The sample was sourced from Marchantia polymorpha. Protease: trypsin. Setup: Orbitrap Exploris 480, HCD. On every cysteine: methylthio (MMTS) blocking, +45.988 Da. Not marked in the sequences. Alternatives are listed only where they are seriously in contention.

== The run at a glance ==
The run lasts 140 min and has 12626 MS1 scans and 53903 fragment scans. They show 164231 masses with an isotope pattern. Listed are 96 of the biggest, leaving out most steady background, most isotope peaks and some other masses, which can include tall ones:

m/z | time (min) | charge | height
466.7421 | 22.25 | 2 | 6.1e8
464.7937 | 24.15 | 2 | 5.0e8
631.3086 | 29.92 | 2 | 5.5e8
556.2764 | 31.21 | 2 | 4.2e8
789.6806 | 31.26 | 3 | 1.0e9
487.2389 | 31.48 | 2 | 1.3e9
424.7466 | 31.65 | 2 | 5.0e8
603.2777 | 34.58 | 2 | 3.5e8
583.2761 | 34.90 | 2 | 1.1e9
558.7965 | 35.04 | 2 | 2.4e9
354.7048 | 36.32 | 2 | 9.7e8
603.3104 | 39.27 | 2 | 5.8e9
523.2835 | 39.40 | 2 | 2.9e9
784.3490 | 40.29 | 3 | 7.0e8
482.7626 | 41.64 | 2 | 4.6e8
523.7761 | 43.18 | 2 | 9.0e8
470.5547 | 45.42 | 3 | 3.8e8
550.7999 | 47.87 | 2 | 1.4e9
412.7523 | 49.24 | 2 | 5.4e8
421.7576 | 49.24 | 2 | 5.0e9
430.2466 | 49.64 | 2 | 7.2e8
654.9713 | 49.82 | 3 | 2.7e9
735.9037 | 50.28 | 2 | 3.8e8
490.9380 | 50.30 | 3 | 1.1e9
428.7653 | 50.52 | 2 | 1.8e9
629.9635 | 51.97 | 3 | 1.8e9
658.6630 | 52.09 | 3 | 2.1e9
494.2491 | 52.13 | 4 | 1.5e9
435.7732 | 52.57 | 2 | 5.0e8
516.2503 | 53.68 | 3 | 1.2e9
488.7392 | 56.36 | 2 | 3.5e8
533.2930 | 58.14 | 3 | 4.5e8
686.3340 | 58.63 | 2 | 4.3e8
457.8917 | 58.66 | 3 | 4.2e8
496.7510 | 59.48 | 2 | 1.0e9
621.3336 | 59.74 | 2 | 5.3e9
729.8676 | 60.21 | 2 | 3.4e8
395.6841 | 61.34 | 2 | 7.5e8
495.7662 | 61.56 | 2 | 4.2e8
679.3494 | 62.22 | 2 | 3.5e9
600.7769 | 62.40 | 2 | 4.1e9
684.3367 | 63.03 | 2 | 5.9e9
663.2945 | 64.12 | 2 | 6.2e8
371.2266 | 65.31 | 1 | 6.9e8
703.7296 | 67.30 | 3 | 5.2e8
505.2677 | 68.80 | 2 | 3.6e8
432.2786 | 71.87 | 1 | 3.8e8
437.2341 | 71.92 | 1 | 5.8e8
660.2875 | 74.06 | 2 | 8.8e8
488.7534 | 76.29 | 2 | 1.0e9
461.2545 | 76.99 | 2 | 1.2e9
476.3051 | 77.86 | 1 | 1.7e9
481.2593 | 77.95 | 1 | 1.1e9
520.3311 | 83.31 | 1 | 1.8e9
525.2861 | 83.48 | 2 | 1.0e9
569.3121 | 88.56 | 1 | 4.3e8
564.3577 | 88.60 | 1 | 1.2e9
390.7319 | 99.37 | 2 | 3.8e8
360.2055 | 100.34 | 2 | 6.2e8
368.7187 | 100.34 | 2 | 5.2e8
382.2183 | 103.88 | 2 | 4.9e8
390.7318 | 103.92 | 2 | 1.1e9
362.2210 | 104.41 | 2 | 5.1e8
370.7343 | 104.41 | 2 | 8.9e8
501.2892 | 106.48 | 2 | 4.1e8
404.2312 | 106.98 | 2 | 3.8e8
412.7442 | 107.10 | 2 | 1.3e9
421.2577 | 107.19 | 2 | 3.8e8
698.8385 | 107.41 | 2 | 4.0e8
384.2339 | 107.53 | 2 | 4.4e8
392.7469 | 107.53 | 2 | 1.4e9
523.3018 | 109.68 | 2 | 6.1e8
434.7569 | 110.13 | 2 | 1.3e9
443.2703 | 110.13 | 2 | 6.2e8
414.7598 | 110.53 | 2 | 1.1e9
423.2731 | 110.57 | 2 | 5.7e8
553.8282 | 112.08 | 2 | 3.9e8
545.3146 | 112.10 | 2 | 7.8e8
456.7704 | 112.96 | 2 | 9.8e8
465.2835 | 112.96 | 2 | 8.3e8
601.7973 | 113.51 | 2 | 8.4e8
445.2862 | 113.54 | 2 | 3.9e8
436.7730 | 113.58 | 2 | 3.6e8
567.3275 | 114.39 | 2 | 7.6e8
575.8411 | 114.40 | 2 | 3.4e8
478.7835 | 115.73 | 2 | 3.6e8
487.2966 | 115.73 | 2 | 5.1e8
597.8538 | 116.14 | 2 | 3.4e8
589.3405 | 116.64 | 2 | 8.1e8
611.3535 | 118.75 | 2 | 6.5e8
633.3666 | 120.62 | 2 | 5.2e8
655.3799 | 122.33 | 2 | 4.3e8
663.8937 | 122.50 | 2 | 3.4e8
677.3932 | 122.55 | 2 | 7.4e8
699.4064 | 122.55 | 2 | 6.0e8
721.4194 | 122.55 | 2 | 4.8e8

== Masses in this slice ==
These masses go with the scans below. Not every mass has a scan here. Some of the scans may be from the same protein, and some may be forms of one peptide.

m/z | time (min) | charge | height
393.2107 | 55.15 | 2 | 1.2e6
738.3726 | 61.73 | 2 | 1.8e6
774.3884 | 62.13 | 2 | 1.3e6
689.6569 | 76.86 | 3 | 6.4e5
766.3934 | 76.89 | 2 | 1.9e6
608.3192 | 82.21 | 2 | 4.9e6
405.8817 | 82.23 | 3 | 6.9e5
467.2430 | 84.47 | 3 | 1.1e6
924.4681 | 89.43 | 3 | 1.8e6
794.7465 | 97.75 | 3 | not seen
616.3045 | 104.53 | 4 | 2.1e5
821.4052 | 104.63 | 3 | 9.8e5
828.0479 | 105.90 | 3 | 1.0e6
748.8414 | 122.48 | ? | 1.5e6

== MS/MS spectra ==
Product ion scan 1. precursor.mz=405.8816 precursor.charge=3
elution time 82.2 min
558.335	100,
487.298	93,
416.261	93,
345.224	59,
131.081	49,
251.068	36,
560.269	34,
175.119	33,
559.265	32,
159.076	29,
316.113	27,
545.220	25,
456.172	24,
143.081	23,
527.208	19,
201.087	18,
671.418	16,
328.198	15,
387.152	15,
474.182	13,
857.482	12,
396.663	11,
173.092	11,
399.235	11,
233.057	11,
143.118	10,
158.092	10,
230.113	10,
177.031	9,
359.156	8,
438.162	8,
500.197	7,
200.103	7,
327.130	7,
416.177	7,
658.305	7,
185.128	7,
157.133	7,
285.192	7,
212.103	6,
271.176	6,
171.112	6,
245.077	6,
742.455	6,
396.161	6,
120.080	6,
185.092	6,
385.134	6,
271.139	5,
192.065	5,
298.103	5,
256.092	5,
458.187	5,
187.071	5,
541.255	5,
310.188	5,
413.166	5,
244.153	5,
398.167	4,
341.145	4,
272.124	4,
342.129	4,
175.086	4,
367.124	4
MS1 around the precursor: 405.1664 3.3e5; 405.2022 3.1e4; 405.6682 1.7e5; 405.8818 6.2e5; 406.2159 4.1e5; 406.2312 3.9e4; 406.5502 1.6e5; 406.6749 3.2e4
Sequence: SAAEDALAAAGIR
Confidence: 0.99
Fragment assignments: {"a2": 131.08, "internal-AA": 143.08, "internal-GI-CO": 143.12, "internal-AL-CO": 157.13, "y1-NH3": 158.09, "b2": 159.08, "internal-GI": 171.11, "internal-AE-CO": 173.09, "y1": 175.12, "internal-AL": 185.13, "internal-DA": 187.07, "internal-AAG": 200.10, "internal-AE": 201.09, "b3-H2O": 212.10, "b3": 230.11, "y5 2+": 244.15, "internal-ED": 245.08, "internal-AAAG": 271.14, "y2-NH3": 271.18, "internal-AAE": 272.12, "internal-AED-H2O": 298.10, "internal-AED": 316.11, "y3-NH3": 328.20, "b4-H2O": 341.15, "y3": 345.22, "b4": 359.16, "internal-AAED": 387.15, "y4-NH3": 399.24, "y4": 416.26, "b5-H2O": 456.17, "b5": 474.18, "y5": 487.30, "b6-H2O": 527.21, "b6": 545.22, "y6": 558.34, "b7": 658.31, "y7": 671.42, "y8": 742.46, "y9": 857.48}

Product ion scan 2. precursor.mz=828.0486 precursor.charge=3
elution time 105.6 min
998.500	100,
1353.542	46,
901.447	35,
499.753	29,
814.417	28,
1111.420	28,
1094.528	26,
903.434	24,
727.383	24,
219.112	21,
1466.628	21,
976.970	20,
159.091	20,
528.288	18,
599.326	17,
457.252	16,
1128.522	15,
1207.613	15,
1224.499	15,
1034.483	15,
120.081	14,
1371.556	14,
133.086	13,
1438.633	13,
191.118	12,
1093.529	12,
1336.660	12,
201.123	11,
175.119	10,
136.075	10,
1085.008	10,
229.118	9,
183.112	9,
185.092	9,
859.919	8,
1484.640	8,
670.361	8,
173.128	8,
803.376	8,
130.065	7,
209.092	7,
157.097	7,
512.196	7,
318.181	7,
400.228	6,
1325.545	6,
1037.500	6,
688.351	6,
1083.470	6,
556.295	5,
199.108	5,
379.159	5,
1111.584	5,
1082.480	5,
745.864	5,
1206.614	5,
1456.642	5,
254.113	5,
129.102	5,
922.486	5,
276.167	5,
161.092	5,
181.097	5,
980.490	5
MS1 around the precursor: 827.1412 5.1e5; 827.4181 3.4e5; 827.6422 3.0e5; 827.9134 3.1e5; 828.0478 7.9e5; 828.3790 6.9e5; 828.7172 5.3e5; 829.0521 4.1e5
Sequence: EPSTDFSLDDLELPSSGAAAGPGAR, carrying a sodium ion in place of a proton (+21.982 Da) at an undetermined site
Confidence: 0.90
Fragment assignments: {"immonium F": 120.08, "internal-PS-CO": 157.10, "internal-SL-CO": 173.13, "y1": 175.12, "internal-SL-H2O": 183.11, "internal-PS": 185.09, "a2": 199.11, "internal-SL": 201.12, "b2-H2O": 209.09, "internal-LD": 229.12, "y4": 400.23, "y5": 457.25, "y12 2+": 499.75, "b5-H2O": 512.20, "y6": 528.29, "y13 2+": 556.30, "y7": 599.33, "y8": 670.36, "y15 2+": 688.35, "y9": 727.38, "y16 2+": 745.86, "y17 2+": 803.38, "y10": 814.42, "y18 2+": 859.92, "y11": 901.45, "y19 2+": 903.43, "y20 2+": 976.97, "y12-H2O": 980.49, "y12": 998.50, "y21 2+": 1034.48, "y22 2+": 1085.01, "y13": 1111.58, "y23 2+": 1128.52, "b12-H2O": 1353.54, "b12": 1371.56, "a13": 1456.64, "b13-H2O": 1466.63, "b13": 1484.64}

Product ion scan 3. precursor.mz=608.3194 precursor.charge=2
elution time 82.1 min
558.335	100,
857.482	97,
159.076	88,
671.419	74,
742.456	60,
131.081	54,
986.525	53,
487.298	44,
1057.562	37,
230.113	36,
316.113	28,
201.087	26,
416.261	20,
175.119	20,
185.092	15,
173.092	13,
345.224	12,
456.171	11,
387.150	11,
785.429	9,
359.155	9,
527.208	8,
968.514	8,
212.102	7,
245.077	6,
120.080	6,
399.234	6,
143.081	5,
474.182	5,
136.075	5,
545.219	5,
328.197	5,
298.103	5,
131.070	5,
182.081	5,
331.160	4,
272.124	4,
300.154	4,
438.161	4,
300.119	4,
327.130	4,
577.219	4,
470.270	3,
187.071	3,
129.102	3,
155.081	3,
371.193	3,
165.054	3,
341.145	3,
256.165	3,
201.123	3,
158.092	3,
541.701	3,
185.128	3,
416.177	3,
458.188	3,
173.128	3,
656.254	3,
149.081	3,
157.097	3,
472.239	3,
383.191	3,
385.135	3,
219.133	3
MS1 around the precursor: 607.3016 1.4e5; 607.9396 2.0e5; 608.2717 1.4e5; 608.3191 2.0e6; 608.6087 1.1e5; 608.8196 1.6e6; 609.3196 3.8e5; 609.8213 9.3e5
The same neutral mass as scan 1, at another charge and at about the same time. The peaks in common include that scan's y1, y3, y4, y5, y6, y7, y8 and y9.
Sequence: SAAEDALAAAGIR
Confidence: 0.99
Fragment assignments: {"a2": 131.08, "internal-AA": 143.08, "y1-NH3": 158.09, "b2": 159.08, "internal-AE-CO": 173.09, "y1": 175.12, "internal-AL": 185.13, "internal-DA": 187.07, "internal-AE": 201.09, "b3-H2O": 212.10, "b3": 230.11, "internal-ED": 245.08, "internal-ALA": 256.17, "internal-AAE": 272.12, "internal-AED-H2O": 298.10, "internal-DAL": 300.15, "internal-AED": 316.11, "y3-NH3": 328.20, "a4": 331.16, "b4-H2O": 341.15, "y3": 345.22, "b4": 359.16, "internal-DALA": 371.19, "internal-AAED": 387.15, "y4-NH3": 399.23, "y4": 416.26, "b5-H2O": 456.17, "y5-NH3": 470.27, "b5": 474.18, "y5": 487.30, "b6-H2O": 527.21, "b6": 545.22, "y6": 558.34, "y7": 671.42, "y8": 742.46, "y9": 857.48, "y10-H2O": 968.51, "y10": 986.53, "y11": 1057.56}

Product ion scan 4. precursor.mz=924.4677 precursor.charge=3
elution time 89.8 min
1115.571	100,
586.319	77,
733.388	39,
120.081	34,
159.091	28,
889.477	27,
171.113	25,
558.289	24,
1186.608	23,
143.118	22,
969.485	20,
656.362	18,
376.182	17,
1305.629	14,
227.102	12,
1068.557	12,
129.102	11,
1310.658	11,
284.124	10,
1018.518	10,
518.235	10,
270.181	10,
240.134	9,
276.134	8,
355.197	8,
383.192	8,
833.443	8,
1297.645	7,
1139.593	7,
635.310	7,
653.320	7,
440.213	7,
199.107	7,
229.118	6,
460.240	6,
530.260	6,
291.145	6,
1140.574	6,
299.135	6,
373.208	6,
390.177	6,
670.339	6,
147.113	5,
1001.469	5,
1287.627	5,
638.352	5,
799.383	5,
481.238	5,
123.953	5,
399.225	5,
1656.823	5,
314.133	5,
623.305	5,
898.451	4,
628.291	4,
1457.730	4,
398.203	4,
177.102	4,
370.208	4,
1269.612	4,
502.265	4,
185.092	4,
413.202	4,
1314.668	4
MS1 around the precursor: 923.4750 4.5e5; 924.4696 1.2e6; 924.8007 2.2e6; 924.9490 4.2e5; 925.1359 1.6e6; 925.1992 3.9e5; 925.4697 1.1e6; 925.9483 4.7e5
Sequence: AVVEKEPSEVAGGGFQAPEGVFPLGGDK
Confidence: 0.99
Fragment assignments: {"immonium F": 120.08, "y1-H2O": 129.10, "a2": 143.12, "y1": 147.11, "b2": 171.11, "internal-PS": 185.09, "internal-EP-CO": 199.11, "internal-EP": 227.10, "internal-VE": 229.12, "b3": 270.18, "internal-FQ": 276.13, "internal-PEG": 284.12, "internal-EPS": 314.13, "internal-KEP": 355.20, "y4": 376.18, "internal-PEGV": 383.19, "internal-GGFQ": 390.18, "b4": 399.23, "internal-PSEV": 413.20, "internal-PLGGD": 440.21, "internal-PEGVF": 530.26, "y11 2+": 558.29, "y6": 586.32, "b6-H2O": 638.35, "b6": 656.36, "y7": 733.39, "y9": 889.48, "b9": 969.49, "y10": 1018.52, "b10": 1068.56, "y11": 1115.57, "b11": 1139.59, "y12": 1186.61, "y13-NH3": 1297.65, "b14": 1310.66, "y13": 1314.67, "b15": 1457.73, "b17": 1656.82}

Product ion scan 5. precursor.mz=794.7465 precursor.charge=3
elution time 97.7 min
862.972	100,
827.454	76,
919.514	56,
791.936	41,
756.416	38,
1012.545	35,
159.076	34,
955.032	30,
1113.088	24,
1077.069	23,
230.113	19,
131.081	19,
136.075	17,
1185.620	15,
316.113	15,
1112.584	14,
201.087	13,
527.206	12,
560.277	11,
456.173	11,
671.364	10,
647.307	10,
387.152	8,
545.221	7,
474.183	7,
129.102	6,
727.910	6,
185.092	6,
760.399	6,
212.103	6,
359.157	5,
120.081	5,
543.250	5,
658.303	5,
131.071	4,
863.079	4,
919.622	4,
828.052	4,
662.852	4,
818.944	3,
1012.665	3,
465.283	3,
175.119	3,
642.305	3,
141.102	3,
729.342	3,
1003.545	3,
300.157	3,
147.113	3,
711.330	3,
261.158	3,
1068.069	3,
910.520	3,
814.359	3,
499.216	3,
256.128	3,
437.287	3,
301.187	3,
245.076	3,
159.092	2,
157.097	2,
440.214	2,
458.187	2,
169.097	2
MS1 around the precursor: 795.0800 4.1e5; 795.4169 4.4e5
Relative to scan 3, the neutral mass is about 1166.59 Da heavier. The peaks in common include scan 3's b2, b3, b4, b5, b6 and y1.
Sequence: SAAEDALAAAGIRPSQILSPSGSGR
Confidence: 0.99
Fragment assignments: {"a2": 131.08, "internal-PS-CO": 157.10, "b2": 159.08, "y1": 175.12, "internal-PS": 185.09, "internal-AE": 201.09, "b3-H2O": 212.10, "b3": 230.11, "internal-ED": 245.08, "internal-DAL": 300.16, "internal-AED": 316.11, "b4": 359.16, "internal-AAED": 387.15, "b5-H2O": 456.17, "b5": 474.18, "b6-H2O": 527.21, "y6-NH3": 543.25, "b6": 545.22, "y6": 560.28, "y7": 647.31, "b7": 658.30, "y13-NH3 2+": 662.85, "y13 2+": 671.36, "b8-H2O": 711.33, "y14 2+": 727.91, "b8": 729.34, "y15 2+": 756.42, "y8": 760.40, "y16 2+": 791.94, "y17-NH3 2+": 818.94, "y17 2+": 827.45, "y18 2+": 862.97, "y19 2+": 919.51, "y20 2+": 955.03, "y21-H2O 2+": 1003.55, "y21 2+": 1012.55, "y22-H2O 2+": 1068.07, "y22 2+": 1077.07, "y23 2+": 1112.58, "y23 2+ 13C": 1113.09, "y12": 1185.62}

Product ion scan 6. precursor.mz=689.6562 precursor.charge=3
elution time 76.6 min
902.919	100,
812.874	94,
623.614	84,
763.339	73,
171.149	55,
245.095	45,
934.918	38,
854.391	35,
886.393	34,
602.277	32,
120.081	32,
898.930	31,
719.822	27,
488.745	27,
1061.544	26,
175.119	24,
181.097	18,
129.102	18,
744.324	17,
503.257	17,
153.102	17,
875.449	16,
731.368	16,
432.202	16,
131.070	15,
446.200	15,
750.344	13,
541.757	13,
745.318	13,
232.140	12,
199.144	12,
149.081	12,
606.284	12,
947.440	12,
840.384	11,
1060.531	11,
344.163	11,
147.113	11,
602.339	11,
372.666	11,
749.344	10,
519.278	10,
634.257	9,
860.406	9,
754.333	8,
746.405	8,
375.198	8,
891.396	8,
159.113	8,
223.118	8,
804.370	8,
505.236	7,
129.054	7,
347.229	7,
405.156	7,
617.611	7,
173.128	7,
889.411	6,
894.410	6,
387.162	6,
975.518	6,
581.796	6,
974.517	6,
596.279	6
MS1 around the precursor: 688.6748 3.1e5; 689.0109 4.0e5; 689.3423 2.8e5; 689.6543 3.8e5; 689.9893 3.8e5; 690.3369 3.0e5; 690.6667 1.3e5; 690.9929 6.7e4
Sequence: VVPM[+15.9949]VSGPSDLSEEVQAER plus a sodium ion in place of a proton (+21.982 Da), site not determined
Confidence: 0.90
Fragment assignments: {"a2": 171.15, "y1": 175.12, "b2": 199.14, "internal-VPM[+15.9949]": 344.16, "y3": 375.20, "y4": 503.26, "y17 3+": 623.61, "y13 2+": 719.82, "y6": 731.37, "y14-H2O 2+": 754.33, "y14 2+": 763.34, "y15 2+": 812.87, "y16-CH4SO 2+": 854.39, "y7": 860.41, "y16 2+": 886.39, "y17-CH4SO 2+": 902.92, "y17 2+": 934.92, "y8": 947.44, "y9": 1060.53}

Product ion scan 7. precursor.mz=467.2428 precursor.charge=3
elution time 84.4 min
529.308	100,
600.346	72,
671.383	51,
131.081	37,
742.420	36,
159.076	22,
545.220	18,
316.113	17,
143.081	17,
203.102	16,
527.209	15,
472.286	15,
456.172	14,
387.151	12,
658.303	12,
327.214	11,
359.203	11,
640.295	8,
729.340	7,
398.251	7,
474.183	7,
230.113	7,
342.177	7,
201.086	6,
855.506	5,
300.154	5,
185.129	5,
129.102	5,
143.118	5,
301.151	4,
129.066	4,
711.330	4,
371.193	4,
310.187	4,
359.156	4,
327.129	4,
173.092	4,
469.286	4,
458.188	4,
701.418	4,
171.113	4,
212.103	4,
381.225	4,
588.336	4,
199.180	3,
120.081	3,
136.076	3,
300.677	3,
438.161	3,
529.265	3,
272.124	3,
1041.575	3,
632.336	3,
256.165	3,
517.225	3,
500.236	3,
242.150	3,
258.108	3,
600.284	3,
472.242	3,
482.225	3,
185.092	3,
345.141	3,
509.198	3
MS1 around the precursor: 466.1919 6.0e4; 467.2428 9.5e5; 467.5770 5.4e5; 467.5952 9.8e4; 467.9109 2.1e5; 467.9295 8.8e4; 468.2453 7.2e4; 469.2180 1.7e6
Compared with scan 3, the neutral mass is about 184.08 Da heavier. Shared peaks include scan 3's b2, b3, b4, b5 and b6. Moved by the same mass: that scan's y1 to 359.20 (y3 here), y3 to 529.31 (y5 here), y4 to 600.35 (y6 here), y5 to 671.38 (y7 here), y6 to 742.42 (y8 here).
Sequence: SAAEDALAAAGIRPS
Confidence: 0.99
Fragment assignments: {"internal-AG": 129.07, "a2": 131.08, "internal-AA": 143.08, "internal-GI-CO": 143.12, "b2": 159.08, "internal-GI": 171.11, "internal-AE-CO": 173.09, "y2-H2O": 185.09, "internal-AL": 185.13, "internal-AE": 201.09, "y2": 203.10, "b3-H2O": 212.10, "b3": 230.11, "internal-AGI": 242.15, "internal-ALA": 256.17, "internal-AAE": 272.12, "internal-DAL": 300.15, "y6 2+": 300.68, "internal-AED": 316.11, "internal-GIR": 327.21, "y3-NH3": 342.18, "b4": 359.16, "y3": 359.20, "internal-DALA": 371.19, "internal-AAED": 387.15, "internal-AGIR": 398.25, "b5-H2O": 456.17, "y4": 472.29, "b5": 474.18, "a6": 517.23, "b6-H2O": 527.21, "y5": 529.31, "b6": 545.22, "y6": 600.35, "b7-H2O": 640.30, "b7": 658.30, "y7": 671.38, "b8-H2O": 711.33, "b8": 729.34, "y8": 742.42, "y9": 855.51, "y11": 1041.58}

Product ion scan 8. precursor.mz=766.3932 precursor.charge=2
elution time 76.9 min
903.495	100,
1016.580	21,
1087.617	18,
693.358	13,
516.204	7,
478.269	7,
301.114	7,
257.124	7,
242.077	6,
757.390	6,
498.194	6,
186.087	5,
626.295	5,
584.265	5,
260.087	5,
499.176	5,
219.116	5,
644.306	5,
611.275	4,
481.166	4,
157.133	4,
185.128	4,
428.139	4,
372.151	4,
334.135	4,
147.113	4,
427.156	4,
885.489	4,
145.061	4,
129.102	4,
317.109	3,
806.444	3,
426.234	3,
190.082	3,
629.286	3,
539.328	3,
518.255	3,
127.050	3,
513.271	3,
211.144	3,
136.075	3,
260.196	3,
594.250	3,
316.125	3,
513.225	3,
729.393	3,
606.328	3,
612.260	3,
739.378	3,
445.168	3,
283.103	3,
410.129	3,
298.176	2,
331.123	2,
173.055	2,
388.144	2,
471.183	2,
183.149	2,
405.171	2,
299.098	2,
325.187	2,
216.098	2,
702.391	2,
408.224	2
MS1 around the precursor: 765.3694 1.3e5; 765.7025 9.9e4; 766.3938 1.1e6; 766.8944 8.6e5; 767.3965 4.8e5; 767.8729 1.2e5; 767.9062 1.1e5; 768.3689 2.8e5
Sequence: GSDGQALPLSQSMLK
Confidence: 0.99
Fragment assignments: {"b2-H2O": 127.05, "y1-H2O": 129.10, "b2": 145.06, "y1": 147.11, "internal-AL-CO": 157.13, "internal-DG": 173.06, "internal-LP-CO": 183.15, "internal-AL": 185.13, "internal-GQ": 186.09, "internal-LP": 211.14, "internal-SQ": 216.10, "b3-H2O": 242.08, "internal-GQA": 257.12, "b3": 260.09, "y2": 260.20, "internal-PLS": 298.18, "b4-H2O": 299.10, "internal-DGQ": 301.11, "b4": 317.11, "internal-DGQA": 372.15, "internal-SDGQ": 388.14, "internal-PLSQ": 426.23, "b5-H2O": 427.16, "b5-NH3": 428.14, "b5": 445.17, "y4": 478.27, "b6-H2O": 498.19, "b6-NH3": 499.18, "b6": 516.20, "y5": 606.33, "b7-H2O": 611.28, "b7-NH3": 612.26, "b7": 629.29, "internal-PLSQSM": 644.31, "y6": 693.36, "p-H2O 2+": 757.39, "y7": 806.44, "y8-H2O": 885.49, "y8": 903.50, "y9": 1016.58, "y10": 1087.62}

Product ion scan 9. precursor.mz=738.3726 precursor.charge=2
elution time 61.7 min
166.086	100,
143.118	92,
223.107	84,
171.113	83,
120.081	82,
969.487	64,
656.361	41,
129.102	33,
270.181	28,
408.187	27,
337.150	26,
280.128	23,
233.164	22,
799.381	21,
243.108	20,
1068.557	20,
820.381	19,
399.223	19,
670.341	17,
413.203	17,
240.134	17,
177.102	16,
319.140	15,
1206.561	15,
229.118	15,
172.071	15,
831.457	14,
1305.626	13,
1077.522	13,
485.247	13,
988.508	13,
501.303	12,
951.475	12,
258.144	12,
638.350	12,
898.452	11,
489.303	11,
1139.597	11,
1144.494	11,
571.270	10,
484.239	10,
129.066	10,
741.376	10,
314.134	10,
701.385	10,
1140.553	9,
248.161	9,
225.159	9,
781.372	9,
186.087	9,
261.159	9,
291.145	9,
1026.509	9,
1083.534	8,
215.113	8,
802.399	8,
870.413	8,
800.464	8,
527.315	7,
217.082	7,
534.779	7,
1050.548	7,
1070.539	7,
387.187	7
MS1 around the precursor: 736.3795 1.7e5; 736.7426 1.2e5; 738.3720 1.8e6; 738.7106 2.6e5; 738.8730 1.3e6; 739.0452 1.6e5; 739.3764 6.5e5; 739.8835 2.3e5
Relative to scan 4, the neutral mass is about 1295.65 Da lighter. Shared peaks include scan 4's b2, b3, b4, b6, b9, b10 and b11.
Sequence: AVVEKEPSEVAGGGF
Confidence: 0.99
Fragment assignments: {"immonium F": 120.08, "internal-AG": 129.07, "a2": 143.12, "y1": 166.09, "b2": 171.11, "internal-GGG": 172.07, "internal-AGG": 186.09, "internal-SE": 217.08, "y2": 223.11, "internal-VE": 229.12, "internal-EK-H2O": 240.13, "internal-AGGG": 243.11, "internal-EK": 258.14, "b3": 270.18, "y3": 280.13, "internal-EPS": 314.13, "y4-H2O": 319.14, "y4": 337.15, "internal-EKE": 387.19, "b4": 399.22, "y5": 408.19, "internal-PSEV": 413.20, "internal-EKEP": 484.24, "b9 2+": 485.25, "b5": 527.32, "b10 2+": 534.78, "b6-H2O": 638.35, "b6": 656.36, "y9": 820.38, "b9-H2O": 951.48, "b9": 969.49, "b10-H2O": 1050.55, "b10": 1068.56, "y11": 1077.52, "b11": 1139.60, "y12": 1206.56, "y13": 1305.63}

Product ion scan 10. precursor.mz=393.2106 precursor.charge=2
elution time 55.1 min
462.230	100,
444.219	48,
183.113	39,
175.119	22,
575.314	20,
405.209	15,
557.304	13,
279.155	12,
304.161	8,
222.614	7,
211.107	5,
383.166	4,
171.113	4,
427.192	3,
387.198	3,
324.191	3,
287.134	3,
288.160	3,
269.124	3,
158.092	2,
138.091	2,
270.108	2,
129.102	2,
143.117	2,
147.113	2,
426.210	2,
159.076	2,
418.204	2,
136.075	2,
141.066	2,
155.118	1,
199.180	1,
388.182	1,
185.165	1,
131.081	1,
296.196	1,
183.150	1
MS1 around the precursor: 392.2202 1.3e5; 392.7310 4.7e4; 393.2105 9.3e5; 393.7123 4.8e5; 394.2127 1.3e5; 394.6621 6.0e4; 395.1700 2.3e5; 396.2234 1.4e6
Sequence: [-17.0265]-QVLGTER
Confidence: 0.99
Fragment assignments: {"internal-GT-CO": 131.08, "internal-GT-H2O": 141.07, "internal-LG-CO": 143.12, "y1-NH3": 158.09, "internal-GT": 159.08, "internal-LG": 171.11, "y1": 175.12, "a2": 183.11, "b2": 211.11, "y4-H2O 2+": 222.61, "y5-H2O 2+": 279.16, "y2-NH3": 287.13, "y5 2+": 288.16, "a3": 296.20, "y2": 304.16, "b3": 324.19, "y3-H2O": 387.20, "y3-NH3": 388.18, "y3": 405.21, "y4-H2O": 444.22, "y4": 462.23, "y5-H2O": 557.30, "y5": 575.31}

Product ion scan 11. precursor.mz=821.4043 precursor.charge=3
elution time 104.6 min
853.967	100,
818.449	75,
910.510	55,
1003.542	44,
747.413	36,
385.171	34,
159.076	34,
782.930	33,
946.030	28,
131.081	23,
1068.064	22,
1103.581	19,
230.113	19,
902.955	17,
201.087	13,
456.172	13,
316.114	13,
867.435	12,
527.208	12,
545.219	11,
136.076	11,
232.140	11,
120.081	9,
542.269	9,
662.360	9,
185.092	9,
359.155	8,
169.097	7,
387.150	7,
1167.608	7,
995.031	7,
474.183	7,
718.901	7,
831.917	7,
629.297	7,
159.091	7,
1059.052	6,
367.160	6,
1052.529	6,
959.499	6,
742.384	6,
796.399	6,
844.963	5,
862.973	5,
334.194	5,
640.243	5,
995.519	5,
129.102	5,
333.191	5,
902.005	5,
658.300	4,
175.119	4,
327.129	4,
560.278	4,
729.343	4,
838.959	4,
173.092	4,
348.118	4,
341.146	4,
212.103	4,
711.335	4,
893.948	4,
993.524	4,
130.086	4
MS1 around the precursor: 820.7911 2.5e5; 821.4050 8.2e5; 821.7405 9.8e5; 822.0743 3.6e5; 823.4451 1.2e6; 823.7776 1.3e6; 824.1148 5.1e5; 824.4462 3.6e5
Relative to scan 5, the neutral mass is about 79.97 Da heavier. Shared peaks include that scan's b3, b4, b5, b6, b7, b8, y1 and y6. Shifted by that mass, divided by the ion's charge: that scan's y15 2+ to 796.40, y16 2+ to 831.92, y17 2+ to 867.44, y18 2+ to 902.96, y19 2+ to 959.50.
Sequence: SAAEDALAAAGIRPSQILS[+79.9663]PSGSGR
Confidence: 0.85
Close rivals: SAAEDALAAAGIRPSQILSPS[+79.9663]GSGR (0.05)
The peaks do not settle the modification site.
Fragment assignments (top candidate): {"a2": 131.08, "b2": 159.08, "internal-AE-CO": 173.09, "y1": 175.12, "internal-PS": 185.09, "internal-AE": 201.09, "b3-H2O": 212.10, "b3": 230.11, "y2": 232.14, "internal-AED": 316.11, "b4-H2O": 341.15, "b4": 359.16, "internal-AAED": 387.15, "b5-H2O": 456.17, "b5": 474.18, "b6-H2O": 527.21, "y6-H2O": 542.27, "b6": 545.22, "y6": 560.28, "y7-H3PO4": 629.30, "b7": 658.30, "y13-H3PO4 2+": 662.36, "y14-H3PO4 2+": 718.90, "b8": 729.34, "y8-H3PO4": 742.38, "y15-H3PO4 2+": 747.41, "y16-H3PO4 2+": 782.93, "y15 2+": 796.40, "y17-H3PO4 2+": 818.45, "y16 2+": 831.92, "y18-H3PO4 2+": 853.97, "y17 2+": 867.44, "y18-H2O 2+": 893.95, "y18 2+": 902.96, "y19-H3PO4 2+": 910.51, "y20-H3PO4 2+": 946.03, "y19 2+": 959.50, "y21-H3PO4 2+": 1003.54, "y21 2+": 1052.53, "y22-H3PO4 2+": 1068.06, "y23-H3PO4 2+": 1103.58, "y12-H3PO4": 1167.61}

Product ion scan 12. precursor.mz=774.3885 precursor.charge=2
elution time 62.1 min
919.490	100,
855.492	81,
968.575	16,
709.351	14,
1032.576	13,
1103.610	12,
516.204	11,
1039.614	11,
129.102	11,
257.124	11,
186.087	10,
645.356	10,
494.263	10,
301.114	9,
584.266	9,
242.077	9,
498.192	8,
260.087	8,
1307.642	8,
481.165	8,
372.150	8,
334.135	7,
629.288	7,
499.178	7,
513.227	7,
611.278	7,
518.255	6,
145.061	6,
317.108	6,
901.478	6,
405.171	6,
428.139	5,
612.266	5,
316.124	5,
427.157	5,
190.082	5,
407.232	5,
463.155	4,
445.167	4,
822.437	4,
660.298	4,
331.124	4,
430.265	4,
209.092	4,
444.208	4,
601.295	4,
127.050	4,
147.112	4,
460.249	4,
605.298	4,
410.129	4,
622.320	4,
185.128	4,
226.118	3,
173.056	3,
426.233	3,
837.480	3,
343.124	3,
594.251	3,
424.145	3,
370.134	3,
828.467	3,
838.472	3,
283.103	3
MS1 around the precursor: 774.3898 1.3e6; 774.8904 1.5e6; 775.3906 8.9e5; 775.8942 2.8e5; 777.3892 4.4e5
Against scan 8, this peptide measures about 15.99 Da heavier. The peaks in common include that scan's b2, b3, b4, b5, b6, b7 and y1. Shifted by that mass: scan 8's y4 to 494.26, y5 to 622.32, y6 to 709.35, y7 to 822.44, y8 to 919.49.
Sequence: GSDGQALPLSQSM[+15.9949]LK
Confidence: 0.99
Fragment assignments: {"b2-H2O": 127.05, "y1-H2O": 129.10, "b2": 145.06, "y1": 147.11, "internal-DG": 173.06, "internal-AL": 185.13, "internal-GQ": 186.09, "b3-H2O": 242.08, "internal-GQA": 257.12, "b3": 260.09, "internal-DGQ": 301.11, "b4": 317.11, "internal-DGQA": 372.15, "y3": 407.23, "internal-PLSQ": 426.23, "b5-H2O": 427.16, "b5-NH3": 428.14, "y4-CH4SO": 430.27, "b5": 445.17, "y8 2+": 460.25, "y4": 494.26, "b6-H2O": 498.19, "b6-NH3": 499.18, "b6": 516.20, "a7": 601.30, "y5-NH3": 605.30, "b7-H2O": 611.28, "b7-NH3": 612.27, "y5": 622.32, "b7": 629.29, "y6-CH4SO": 645.36, "internal-PLSQSM[+15.9949]": 660.30, "y6": 709.35, "y7": 822.44, "y8-CH4SO": 855.49, "y8-H2O": 901.48, "y8": 919.49, "y9-CH4SO": 968.58, "y9": 1032.58, "y10-CH4SO": 1039.61, "y10": 1103.61}

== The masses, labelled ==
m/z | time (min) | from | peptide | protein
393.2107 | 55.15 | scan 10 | [-17.0265]-QVLGTER | non-specific serine/threonine protein kinase (A0A176WSA1)
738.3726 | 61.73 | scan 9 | AVVEKEPSEVAGGGF | non-specific serine/threonine protein kinase (A0A176WSA1)
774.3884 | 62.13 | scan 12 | GSDGQALPLSQSM[+15.9949]LK | non-specific serine/threonine protein kinase (A0A176WSA1)
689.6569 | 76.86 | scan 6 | VVPM[+15.9949]VSGPSDLSEEVQAER with a sodium ion in place of a proton (+21.982 Da); the site is not settled | non-specific serine/threonine protein kinase (A0A176WSA1)
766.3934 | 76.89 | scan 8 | GSDGQALPLSQSMLK | non-specific serine/threonine protein kinase (A0A176WSA1)
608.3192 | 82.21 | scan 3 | SAAEDALAAAGIR | non-specific serine/threonine protein kinase (A0A176WSA1)
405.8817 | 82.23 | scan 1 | SAAEDALAAAGIR | non-specific serine/threonine protein kinase (A0A176WSA1)
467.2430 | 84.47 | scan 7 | SAAEDALAAAGIRPS | non-specific serine/threonine protein kinase (A0A176WSA1)
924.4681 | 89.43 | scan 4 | AVVEKEPSEVAGGGFQAPEGVFPLGGDK | non-specific serine/threonine protein kinase (A0A176WSA1)
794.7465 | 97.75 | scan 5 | SAAEDALAAAGIRPSQILSPSGSGR | non-specific serine/threonine protein kinase (A0A176WSA1)
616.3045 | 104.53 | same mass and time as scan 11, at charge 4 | SAAEDALAAAGIRPSQILS[+79.9663]PSGSGR (site uncertain) | non-specific serine/threonine protein kinase (A0A176WSA1)
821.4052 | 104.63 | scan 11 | SAAEDALAAAGIRPSQILS[+79.9663]PSGSGR (site uncertain) | non-specific serine/threonine protein kinase (A0A176WSA1)
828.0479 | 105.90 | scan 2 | EPSTDFSLDDLELPSSGAAAGPGAR with a sodium ion in place of a proton (+21.982 Da); the site is not settled | non-specific serine/threonine protein kinase (A0A176WSA1)
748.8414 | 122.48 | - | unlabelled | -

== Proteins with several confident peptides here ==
- Scans 1, 2, 3, 4, 5, 6, 7, 8, 9, 10, 11 and 12: 9 peptides of non-specific serine/threonine protein kinase (AXG93_2587s1380, A0A176WSA1). These scans cover residues 52-76, 85-99, 104-110, 143-167 and 184-230 of its 1115 residues.